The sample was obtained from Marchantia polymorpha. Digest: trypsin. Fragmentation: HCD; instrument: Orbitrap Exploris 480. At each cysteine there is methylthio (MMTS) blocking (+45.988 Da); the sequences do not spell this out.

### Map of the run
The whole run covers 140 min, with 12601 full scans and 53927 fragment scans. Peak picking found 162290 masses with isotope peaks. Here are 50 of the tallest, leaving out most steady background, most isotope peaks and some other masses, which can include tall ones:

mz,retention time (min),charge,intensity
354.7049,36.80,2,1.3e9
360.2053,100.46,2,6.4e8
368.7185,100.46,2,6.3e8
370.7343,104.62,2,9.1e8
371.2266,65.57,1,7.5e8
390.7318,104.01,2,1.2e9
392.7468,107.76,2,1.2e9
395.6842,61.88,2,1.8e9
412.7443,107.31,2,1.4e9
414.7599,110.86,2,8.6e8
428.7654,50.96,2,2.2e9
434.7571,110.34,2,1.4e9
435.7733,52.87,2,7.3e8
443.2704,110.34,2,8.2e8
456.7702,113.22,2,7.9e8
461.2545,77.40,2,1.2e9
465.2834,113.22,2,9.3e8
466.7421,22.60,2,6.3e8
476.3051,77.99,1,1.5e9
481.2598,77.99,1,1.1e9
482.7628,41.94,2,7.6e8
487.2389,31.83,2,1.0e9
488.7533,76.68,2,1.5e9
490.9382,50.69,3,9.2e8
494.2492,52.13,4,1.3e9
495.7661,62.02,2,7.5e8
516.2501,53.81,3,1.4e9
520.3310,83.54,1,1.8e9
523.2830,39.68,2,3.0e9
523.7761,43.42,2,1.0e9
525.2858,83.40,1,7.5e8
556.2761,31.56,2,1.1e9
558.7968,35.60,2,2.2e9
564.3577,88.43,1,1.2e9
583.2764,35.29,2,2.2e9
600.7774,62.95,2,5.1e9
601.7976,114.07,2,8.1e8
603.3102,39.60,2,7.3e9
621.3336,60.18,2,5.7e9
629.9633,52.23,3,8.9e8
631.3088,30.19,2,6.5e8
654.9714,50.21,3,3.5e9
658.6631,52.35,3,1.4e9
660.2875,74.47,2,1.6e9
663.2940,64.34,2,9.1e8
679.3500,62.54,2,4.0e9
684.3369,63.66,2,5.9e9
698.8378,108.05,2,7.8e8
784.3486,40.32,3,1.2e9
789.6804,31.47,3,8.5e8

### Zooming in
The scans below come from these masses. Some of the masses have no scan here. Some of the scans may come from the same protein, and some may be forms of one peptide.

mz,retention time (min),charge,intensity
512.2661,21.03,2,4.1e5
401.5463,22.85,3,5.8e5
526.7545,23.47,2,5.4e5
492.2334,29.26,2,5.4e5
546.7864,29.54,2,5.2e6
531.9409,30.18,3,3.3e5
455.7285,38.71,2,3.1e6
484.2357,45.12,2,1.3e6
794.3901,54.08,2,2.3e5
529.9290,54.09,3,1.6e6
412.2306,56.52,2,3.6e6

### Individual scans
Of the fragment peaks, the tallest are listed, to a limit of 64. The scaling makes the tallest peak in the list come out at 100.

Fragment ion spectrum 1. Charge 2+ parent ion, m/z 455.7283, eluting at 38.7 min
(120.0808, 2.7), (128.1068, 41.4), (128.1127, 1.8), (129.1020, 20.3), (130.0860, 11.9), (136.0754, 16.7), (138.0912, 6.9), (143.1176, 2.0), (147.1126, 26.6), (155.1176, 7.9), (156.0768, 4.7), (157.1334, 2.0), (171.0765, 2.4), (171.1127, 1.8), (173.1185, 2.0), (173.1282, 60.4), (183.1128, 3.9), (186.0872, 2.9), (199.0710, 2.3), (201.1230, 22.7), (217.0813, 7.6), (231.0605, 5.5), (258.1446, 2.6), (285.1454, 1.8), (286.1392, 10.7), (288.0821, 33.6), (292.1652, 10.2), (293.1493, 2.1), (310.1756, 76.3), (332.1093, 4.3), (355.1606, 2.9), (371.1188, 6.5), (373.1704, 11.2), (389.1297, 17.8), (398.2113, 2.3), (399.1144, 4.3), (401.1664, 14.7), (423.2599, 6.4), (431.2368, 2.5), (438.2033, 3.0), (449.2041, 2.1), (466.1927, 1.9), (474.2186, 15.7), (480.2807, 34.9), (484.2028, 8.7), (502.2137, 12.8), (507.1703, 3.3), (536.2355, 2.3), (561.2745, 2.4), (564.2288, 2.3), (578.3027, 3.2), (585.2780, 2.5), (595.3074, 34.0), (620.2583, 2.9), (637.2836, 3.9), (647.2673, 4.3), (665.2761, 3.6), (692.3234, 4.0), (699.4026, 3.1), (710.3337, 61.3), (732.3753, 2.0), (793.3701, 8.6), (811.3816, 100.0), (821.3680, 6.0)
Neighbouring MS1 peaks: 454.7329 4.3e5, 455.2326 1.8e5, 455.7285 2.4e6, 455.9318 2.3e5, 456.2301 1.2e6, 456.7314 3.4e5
Likeliest peptide: VTDDGLYK
How sure: 99%
Fragment ions: 129.1020 y1-H2O | 130.0860 y1-NH3 | 136.0754 immonium Y | 143.1176 int. GL-CO | 147.1126 y1 | 171.1127 int. GL | 173.1282 a2 | 183.1128 b2-H2O | 199.0710 int. TD-H2O | 201.1230 b2 | 217.0813 int. TD | 231.0605 int. DD | 286.1392 int. DGL | 288.0821 int. DDG | 292.1652 y2-H2O | 293.1493 y2-NH3 | 310.1756 y2 | 332.1093 int. TDD | 389.1297 int. TDDG | 401.1664 int. DDGL | 423.2599 y3 | 449.2041 int. DGLY | 480.2807 y4 | 595.3074 y5 | 692.3234 y6-H2O | 710.3337 y6 | 793.3701 y7-H2O | 811.3816 y7

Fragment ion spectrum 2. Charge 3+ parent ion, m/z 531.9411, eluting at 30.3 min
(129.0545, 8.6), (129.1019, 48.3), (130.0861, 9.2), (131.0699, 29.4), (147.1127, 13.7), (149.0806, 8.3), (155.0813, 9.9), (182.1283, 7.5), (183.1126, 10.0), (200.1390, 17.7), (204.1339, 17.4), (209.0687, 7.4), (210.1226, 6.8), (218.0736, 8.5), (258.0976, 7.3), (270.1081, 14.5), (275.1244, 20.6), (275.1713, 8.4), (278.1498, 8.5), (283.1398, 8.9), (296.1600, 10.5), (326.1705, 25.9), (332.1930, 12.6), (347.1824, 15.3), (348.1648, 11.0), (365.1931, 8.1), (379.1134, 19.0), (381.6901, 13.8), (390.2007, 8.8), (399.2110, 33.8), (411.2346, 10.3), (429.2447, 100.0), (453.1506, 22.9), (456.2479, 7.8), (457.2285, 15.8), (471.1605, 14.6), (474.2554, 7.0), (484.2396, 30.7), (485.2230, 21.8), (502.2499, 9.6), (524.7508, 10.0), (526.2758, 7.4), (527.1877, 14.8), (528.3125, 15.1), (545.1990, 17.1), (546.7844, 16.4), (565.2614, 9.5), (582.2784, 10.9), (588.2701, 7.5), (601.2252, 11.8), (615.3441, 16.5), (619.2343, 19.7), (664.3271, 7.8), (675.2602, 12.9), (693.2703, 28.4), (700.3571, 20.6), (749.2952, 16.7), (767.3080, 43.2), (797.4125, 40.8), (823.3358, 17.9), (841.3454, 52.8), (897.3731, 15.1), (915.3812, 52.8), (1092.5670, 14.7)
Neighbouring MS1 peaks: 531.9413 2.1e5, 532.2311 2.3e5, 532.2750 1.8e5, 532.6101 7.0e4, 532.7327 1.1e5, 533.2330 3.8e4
Likeliest peptide: QVHHPPTPGDVPGAGK
How sure: 99%
Fragment ions: 129.1019 y1-H2O | 130.0861 y1-NH3 | 147.1127 y1 | 155.0813 int. PG | 200.1390 a2 | 204.1339 y2 | 210.1226 b2-H2O | 270.1081 int. PGD | 275.1244 int. HH | 275.1713 y3 | 278.1498 int. PPT-H2O | 283.1398 int. PGAG | 296.1600 int. PPT | 332.1930 y4 | 347.1824 b3-H2O | 348.1648 b3-NH3 | 365.1931 b3 | 390.2007 b7-H2O^2 | 399.2110 b7^2 | 429.2447 y5 | 474.2554 a4 | 484.2396 b4-H2O | 485.2230 b4-NH3 | 502.2499 b4 | 524.7508 b10-H2O^2 | 528.3125 y6 | 546.7844 y12^2 | 565.2614 int. PPTPGD | 582.2784 b5-NH3 | 700.3571 y8 | 797.4125 b7 | 1092.5670 y12

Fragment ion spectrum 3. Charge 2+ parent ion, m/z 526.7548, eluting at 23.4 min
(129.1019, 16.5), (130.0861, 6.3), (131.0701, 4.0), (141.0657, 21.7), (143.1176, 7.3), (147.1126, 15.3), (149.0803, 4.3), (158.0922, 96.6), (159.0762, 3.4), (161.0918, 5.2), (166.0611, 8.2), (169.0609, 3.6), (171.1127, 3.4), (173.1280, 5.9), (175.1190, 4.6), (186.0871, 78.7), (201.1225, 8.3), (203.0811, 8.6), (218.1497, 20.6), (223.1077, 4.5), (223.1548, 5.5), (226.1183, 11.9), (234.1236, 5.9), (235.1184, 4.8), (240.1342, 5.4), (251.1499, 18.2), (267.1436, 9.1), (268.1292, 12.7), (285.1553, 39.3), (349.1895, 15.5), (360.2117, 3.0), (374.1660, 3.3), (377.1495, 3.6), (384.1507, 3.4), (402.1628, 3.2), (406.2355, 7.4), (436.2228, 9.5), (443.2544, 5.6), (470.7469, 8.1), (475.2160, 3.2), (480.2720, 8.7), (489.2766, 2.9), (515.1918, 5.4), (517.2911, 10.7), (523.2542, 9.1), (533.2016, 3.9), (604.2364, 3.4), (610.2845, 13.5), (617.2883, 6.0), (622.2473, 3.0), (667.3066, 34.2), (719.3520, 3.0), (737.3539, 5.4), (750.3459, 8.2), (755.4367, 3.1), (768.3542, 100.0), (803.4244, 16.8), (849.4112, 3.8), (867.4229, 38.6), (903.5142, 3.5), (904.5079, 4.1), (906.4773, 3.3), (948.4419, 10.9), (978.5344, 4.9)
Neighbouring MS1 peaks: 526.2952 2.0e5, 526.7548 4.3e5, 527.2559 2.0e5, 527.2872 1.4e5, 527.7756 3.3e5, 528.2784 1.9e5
Likeliest peptide: NAVTGSSSMAK
How sure: 99%
Fragment ions: 129.1019 y1-H2O | 130.0861 y1-NH3 | 141.0657 int. TG-H2O | 143.1176 int. AV-CO | 147.1126 y1 | 158.0922 a2 | 159.0762 int. TG | 169.0609 b2-NH3 | 171.1127 int. AV | 186.0871 b2 | 201.1225 y2-NH3 | 218.1497 y2 | 267.1436 b3-H2O | 268.1292 b3-NH3 | 285.1553 b3 | 349.1895 y3 | 377.1495 int. SSMA | 436.2228 y4 | 523.2542 y5 | 610.2845 y6 | 617.2883 b7 | 667.3066 y7 | 750.3459 y8-H2O | 768.3542 y8 | 849.4112 y9-H2O | 867.4229 y9

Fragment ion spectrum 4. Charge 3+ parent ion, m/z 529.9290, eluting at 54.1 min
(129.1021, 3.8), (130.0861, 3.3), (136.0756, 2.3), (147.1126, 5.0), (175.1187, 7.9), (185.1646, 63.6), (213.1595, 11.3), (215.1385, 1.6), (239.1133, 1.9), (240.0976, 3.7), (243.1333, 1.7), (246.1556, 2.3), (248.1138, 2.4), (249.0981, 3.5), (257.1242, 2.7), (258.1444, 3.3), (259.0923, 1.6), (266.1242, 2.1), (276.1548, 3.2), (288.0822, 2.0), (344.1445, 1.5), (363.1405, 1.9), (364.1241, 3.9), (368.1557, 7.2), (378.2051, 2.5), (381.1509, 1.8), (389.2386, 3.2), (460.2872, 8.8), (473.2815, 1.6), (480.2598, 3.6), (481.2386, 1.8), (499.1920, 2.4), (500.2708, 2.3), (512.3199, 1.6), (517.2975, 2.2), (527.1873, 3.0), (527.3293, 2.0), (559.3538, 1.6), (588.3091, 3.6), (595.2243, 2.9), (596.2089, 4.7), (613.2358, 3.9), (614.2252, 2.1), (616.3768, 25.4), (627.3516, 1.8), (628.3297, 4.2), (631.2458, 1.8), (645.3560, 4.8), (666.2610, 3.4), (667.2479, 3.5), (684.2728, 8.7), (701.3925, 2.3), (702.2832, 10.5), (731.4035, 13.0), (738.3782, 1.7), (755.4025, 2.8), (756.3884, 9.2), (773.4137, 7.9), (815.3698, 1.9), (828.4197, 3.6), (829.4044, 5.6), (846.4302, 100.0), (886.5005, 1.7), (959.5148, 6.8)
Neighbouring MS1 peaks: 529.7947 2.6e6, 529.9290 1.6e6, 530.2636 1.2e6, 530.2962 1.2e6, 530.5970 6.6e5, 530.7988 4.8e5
Likeliest peptide: QHDYSAIQQQLEK
How sure: 99%
Fragment ions: 129.1021 y1-H2O | 130.0861 y1-NH3 | 136.0756 immonium Y | 147.1126 y1 | 248.1138 b2-H2O | 249.0981 b2-NH3 | 258.1444 y2-H2O | 266.1242 b2 | 276.1548 y2 | 363.1405 b3-H2O | 364.1241 b3-NH3 | 378.2051 y6-H2O^2 | 381.1509 b3 | 389.2386 y3 | 500.2708 y4-NH3 | 517.2975 y4 | 527.1873 b4-NH3 | 613.2358 b5-H2O | 614.2252 b5-NH3 | 628.3297 y5-NH3 | 631.2458 b5 | 645.3560 y5 | 684.2728 b6-H2O | 702.2832 b6 | 755.4025 y6-H2O | 756.3884 y6-NH3 | 773.4137 y6 | 815.3698 b7 | 886.5005 y7

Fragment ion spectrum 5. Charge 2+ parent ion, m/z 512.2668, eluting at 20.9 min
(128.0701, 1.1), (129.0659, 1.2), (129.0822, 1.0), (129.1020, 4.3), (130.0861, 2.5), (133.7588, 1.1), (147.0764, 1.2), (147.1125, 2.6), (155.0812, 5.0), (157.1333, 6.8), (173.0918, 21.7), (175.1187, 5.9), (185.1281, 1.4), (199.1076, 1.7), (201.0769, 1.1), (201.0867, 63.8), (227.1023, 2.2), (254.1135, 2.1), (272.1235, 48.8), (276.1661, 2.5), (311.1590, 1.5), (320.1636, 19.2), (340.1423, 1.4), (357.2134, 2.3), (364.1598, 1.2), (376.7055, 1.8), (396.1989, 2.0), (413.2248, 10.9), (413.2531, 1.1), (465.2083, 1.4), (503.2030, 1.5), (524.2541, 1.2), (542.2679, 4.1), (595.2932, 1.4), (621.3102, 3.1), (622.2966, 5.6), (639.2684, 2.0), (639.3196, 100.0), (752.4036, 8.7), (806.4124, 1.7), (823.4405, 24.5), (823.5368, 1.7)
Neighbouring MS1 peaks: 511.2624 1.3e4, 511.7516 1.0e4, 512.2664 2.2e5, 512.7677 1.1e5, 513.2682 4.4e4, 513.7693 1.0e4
Likeliest peptide: AEALPEHTR
How sure: 90%
Fragment ions: 157.1333 int. AL-CO | 173.0918 a2 | 175.1187 y1 | 185.1281 int. AL | 199.1076 int. PE-CO | 201.0867 b2 | 227.1023 int. PE | 254.1135 b3-H2O | 272.1235 b3 | 276.1661 y2 | 311.1590 y5-H2O^2 | 320.1636 y5^2 | 364.1598 int. PEH | 376.7055 y6^2 | 396.1989 y3-NH3 | 413.2248 y3 | 465.2083 int. PEHT | 524.2541 y4-H2O | 542.2679 y4 | 621.3102 y5-H2O | 622.2966 y5-NH3 | 639.3196 y5 | 752.4036 y6 | 806.4124 y7-NH3 | 823.4405 y7

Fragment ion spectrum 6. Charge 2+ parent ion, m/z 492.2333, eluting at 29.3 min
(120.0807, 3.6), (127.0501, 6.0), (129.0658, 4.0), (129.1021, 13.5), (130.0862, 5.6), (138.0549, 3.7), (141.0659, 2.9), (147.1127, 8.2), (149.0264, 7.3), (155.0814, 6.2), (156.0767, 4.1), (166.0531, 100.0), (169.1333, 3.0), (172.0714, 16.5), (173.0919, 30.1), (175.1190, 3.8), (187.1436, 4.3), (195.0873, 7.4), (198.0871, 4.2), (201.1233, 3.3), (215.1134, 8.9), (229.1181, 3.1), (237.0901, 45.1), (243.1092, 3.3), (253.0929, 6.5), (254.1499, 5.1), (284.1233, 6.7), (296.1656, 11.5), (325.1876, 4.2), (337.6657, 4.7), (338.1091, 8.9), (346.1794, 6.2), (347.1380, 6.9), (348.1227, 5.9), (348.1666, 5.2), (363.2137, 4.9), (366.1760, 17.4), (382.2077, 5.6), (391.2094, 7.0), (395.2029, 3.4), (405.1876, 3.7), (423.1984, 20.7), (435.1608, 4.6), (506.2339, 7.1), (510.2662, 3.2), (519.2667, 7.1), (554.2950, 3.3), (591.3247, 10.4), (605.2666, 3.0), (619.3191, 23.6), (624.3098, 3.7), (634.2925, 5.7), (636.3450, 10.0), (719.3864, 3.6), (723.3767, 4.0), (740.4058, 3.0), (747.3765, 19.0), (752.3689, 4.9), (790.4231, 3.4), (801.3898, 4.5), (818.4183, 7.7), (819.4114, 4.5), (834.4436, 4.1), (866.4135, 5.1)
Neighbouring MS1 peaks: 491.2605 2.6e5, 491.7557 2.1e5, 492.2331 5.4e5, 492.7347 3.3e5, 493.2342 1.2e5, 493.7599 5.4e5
Likeliest peptide: IDHGPVQAM(+15.99)
How sure: 99%
Fragment ions: 155.0814 int. GP | 166.0531 y1 | 173.0919 y2-CH4SO | 195.0873 int. HG | 201.1233 a2 | 229.1181 b2 | 237.0901 y2 | 253.0929 int. DH | 254.1499 int. GPV | 325.1876 int. PVQ | 347.1380 y3-H2O | 348.1227 y3-NH3 | 348.1666 b3-H2O | 366.1760 b3 | 382.2077 int. GPVQ | 391.2094 int. HGPV | 395.2029 a4 | 405.1876 b4-H2O | 423.1984 b4 | 554.2950 y6-CH4SO | 591.3247 a6 | 619.3191 b6 | 719.3864 a7 | 747.3765 b7 | 790.4231 a8 | 801.3898 b8-NH3 | 818.4183 b8

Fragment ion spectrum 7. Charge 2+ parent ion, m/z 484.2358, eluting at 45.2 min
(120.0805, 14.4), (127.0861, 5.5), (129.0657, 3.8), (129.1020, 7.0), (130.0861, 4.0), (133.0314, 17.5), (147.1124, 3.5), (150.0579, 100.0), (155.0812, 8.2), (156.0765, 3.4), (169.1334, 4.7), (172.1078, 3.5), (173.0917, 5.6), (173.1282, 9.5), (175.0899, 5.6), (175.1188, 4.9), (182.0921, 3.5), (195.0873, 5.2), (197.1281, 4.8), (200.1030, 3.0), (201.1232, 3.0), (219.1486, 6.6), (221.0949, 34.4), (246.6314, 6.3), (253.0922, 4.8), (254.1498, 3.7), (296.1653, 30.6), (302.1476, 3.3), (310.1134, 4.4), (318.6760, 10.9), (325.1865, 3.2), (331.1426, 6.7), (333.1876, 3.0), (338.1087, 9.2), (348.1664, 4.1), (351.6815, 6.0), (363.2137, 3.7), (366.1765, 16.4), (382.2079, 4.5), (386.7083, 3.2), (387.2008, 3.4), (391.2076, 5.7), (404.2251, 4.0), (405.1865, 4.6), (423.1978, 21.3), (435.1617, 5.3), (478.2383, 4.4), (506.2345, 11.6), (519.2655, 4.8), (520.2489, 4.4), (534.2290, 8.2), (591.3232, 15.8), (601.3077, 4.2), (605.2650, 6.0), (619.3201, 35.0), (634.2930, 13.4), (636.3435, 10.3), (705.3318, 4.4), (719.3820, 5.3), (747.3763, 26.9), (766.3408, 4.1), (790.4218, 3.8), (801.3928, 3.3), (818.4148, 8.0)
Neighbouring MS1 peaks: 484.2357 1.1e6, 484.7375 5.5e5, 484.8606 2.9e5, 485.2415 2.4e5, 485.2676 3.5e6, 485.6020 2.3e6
Relative to scan 6, this peptide measures about 16.00 Da lighter. Recurring here: that scan's b3, b4, b6, b7 and b8. Shifted by that mass: scan 6's y1 to 150.0579, y2 to 221.0949.
Likeliest peptide: IDHGPVQAM
How sure: 99%
Fragment ions: 127.0861 int. GP-CO | 150.0579 y1 | 155.0812 int. GP | 169.1334 int. PV-CO | 172.1078 int. QA-CO | 195.0873 int. HG | 197.1281 int. PV | 200.1030 int. QA | 201.1232 a2 | 221.0949 y2 | 253.0922 int. DH | 254.1498 int. GPV | 310.1134 int. DHG | 325.1865 int. PVQ | 331.1426 y3-H2O | 348.1664 b3-H2O | 366.1765 b3 | 382.2079 int. GPVQ | 391.2076 int. HGPV | 405.1865 b4-H2O | 423.1978 b4 | 520.2489 b5 | 591.3232 a6 | 601.3077 b6-H2O | 619.3201 b6 | 719.3820 a7 | 747.3763 b7 | 790.4218 a8 | 801.3928 b8-NH3 | 818.4148 b8

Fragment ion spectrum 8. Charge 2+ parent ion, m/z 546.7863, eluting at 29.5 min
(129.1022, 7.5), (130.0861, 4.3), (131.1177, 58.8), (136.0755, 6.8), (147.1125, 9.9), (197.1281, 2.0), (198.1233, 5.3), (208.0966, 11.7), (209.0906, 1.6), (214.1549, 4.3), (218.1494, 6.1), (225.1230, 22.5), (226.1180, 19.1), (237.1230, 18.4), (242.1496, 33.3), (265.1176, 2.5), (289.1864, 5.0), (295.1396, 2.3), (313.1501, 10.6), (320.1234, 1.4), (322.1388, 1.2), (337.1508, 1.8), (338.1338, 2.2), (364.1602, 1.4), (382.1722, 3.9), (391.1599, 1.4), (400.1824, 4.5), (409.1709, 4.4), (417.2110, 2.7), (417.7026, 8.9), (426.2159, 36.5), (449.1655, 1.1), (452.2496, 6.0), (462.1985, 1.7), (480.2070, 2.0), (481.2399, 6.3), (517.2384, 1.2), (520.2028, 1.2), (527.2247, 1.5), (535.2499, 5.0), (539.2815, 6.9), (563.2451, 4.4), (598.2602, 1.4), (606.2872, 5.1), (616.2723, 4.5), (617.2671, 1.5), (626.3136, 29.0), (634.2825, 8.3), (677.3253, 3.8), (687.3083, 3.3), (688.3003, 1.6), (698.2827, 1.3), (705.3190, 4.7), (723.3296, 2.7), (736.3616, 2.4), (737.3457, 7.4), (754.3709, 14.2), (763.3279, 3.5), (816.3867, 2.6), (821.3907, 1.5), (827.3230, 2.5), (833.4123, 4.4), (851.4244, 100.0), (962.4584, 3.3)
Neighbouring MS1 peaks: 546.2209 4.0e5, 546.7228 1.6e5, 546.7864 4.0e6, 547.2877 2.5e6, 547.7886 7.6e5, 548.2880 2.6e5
Likeliest peptide: LQPQSSYAAK
How sure: 99%
Fragment ions: 129.1022 y1-H2O | 130.0861 y1-NH3 | 136.0755 immonium Y | 147.1125 y1 | 198.1233 int. QP-CO | 214.1549 a2 | 218.1494 y2 | 225.1230 b2-NH3 | 226.1180 int. QP | 242.1496 b2 | 289.1864 y3 | 295.1396 int. PQS-H2O | 313.1501 int. PQS | 320.1234 int. SSY-H2O | 322.1388 int. SYA | 338.1338 int. SSY | 400.1824 int. PQSS | 409.1709 int. SSYA | 417.2110 y8-H2O^2 | 417.7026 y8-NH3^2 | 426.2159 y8^2 | 452.2496 y4 | 481.2399 y9-H2O^2 | 539.2815 y5 | 563.2451 int. PQSSY | 626.3136 y6 | 634.2825 int. PQSSYA | 736.3616 y7-H2O | 737.3457 y7-NH3 | 754.3709 y7 | 833.4123 y8-H2O | 851.4244 y8 | 962.4584 y9-NH3

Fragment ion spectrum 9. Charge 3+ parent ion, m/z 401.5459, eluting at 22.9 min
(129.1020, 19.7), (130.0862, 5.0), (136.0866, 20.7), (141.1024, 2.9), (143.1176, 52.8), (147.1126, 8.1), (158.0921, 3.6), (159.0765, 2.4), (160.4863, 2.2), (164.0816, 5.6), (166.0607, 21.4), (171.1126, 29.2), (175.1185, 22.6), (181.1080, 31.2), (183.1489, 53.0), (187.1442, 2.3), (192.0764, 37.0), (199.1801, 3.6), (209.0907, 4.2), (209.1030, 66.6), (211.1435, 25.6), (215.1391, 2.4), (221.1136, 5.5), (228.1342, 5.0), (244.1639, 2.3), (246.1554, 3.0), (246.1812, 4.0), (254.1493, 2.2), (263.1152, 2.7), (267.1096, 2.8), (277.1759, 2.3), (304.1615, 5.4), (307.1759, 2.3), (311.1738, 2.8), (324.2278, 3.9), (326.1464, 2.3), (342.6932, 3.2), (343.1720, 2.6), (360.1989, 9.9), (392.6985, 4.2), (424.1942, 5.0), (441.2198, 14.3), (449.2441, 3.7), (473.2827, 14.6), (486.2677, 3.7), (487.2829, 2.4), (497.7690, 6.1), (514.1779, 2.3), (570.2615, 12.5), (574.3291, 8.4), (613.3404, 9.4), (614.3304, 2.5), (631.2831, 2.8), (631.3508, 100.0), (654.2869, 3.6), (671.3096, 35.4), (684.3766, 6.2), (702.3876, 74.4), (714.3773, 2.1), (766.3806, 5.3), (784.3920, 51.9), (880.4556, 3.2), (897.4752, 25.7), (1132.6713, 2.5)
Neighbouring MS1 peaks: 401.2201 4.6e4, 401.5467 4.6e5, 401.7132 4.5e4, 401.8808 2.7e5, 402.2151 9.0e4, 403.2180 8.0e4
Likeliest peptide: AHPLLTEHER
How sure: 99%
Fragment ions: 158.0921 y1-NH3 | 175.1185 y1 | 181.1080 a2 | 209.1030 b2 | 221.1136 y3^2 | 304.1615 y2 | 324.2278 int. PLL | 392.6985 y6^2 | 424.1942 y3-NH3 | 441.2198 y3 | 449.2441 y7^2 | 497.7690 y8^2 | 570.2615 y4 | 654.2869 y5-NH3 | 671.3096 y5 | 766.3806 y6-H2O | 784.3920 y6 | 880.4556 y7-NH3 | 897.4752 y7
Likely co-fragmented peptide: VAGTLNAR (2+, m/z 401.23): 171.1126 b2 | 228.1342 b3 | 246.1554 y2 | 360.1989 y3 | 473.2827 y4 | 574.3291 y5 | 631.3508 y6 | 702.3876 y7

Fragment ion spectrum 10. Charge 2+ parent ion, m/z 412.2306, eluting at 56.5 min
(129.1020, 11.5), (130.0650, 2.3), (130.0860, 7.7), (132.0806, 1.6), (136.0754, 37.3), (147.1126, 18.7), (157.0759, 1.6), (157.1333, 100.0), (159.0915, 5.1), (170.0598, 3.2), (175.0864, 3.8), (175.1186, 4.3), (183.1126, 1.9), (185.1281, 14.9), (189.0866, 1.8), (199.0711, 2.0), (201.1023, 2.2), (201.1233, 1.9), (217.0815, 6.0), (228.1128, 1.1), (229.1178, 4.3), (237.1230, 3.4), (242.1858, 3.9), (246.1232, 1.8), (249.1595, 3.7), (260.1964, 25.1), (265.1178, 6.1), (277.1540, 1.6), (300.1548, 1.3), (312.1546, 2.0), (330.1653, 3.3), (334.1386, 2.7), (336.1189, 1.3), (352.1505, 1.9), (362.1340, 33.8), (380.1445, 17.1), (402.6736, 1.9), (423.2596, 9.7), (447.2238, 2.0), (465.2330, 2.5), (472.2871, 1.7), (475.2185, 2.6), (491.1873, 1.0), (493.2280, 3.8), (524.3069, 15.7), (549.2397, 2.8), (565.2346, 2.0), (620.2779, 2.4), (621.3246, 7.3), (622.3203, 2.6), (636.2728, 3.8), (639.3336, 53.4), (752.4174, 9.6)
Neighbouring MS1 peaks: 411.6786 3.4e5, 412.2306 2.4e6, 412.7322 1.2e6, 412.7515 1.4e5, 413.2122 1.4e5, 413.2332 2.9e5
Likeliest peptide: ALDTYLK
How sure: 95%
Fragment ions: 129.1020 y1-H2O | 130.0860 y1-NH3 | 136.0754 immonium Y | 147.1126 y1 | 157.1333 a2 | 185.1281 b2 | 189.0866 int. DT-CO | 199.0711 int. DT-H2O | 201.1233 int. LD-CO | 217.0815 int. DT | 229.1178 int. LD | 237.1230 int. TY-CO | 242.1858 y2-H2O | 249.1595 int. YL-CO | 260.1964 y2 | 265.1178 int. TY | 277.1540 int. YL | 300.1548 b3 | 312.1546 int. LDT-H2O | 330.1653 int. LDT | 362.1340 int. DTY-H2O | 380.1445 int. DTY | 423.2596 y3 | 493.2280 int. LDTY | 524.3069 y4 | 621.3246 y5-H2O | 639.3336 y5 | 752.4174 y6

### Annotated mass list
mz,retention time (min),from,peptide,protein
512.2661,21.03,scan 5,AEALPEHTR,NPH3 domain-containing protein (A0AAF6BJA3)
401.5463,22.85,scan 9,AHPLLTEHER,NPH3 domain-containing protein (A0AAF6BJA3)
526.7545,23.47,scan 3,NAVTGSSSMAK,NPH3 domain-containing protein (A0AAF6BJA3)
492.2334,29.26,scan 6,IDHGPVQAM(+15.99),NPH3 domain-containing protein (A0AAF6BJA3)
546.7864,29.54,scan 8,LQPQSSYAAK,NPH3 domain-containing protein (A0AAF6BJA3)
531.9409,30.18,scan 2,QVHHPPTPGDVPGAGK,NPH3 domain-containing protein (A0AAF6BJA3)
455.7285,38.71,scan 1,VTDDGLYK,NPH3 domain-containing protein (A0AAF6BJA3)
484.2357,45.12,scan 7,IDHGPVQAM,NPH3 domain-containing protein (A0AAF6BJA3)
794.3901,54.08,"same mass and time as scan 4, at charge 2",QHDYSAIQQQLEK,NPH3 domain-containing protein (A0AAF6BJA3)
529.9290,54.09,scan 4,QHDYSAIQQQLEK,NPH3 domain-containing protein (A0AAF6BJA3)
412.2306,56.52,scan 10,ALDTYLK,NPH3 domain-containing protein (A0AAF6BJA3)

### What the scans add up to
- Scans 1, 2, 3, 4, 5, 6, 7, 8, 9 and 10: 9 peptides of NPH3 domain-containing protein (Mp_5g17270, A0AAF6BJA3). These scans cover residues 3-27, 474-483, 512-545, 589-599 and 668-680 of its 1016 residues.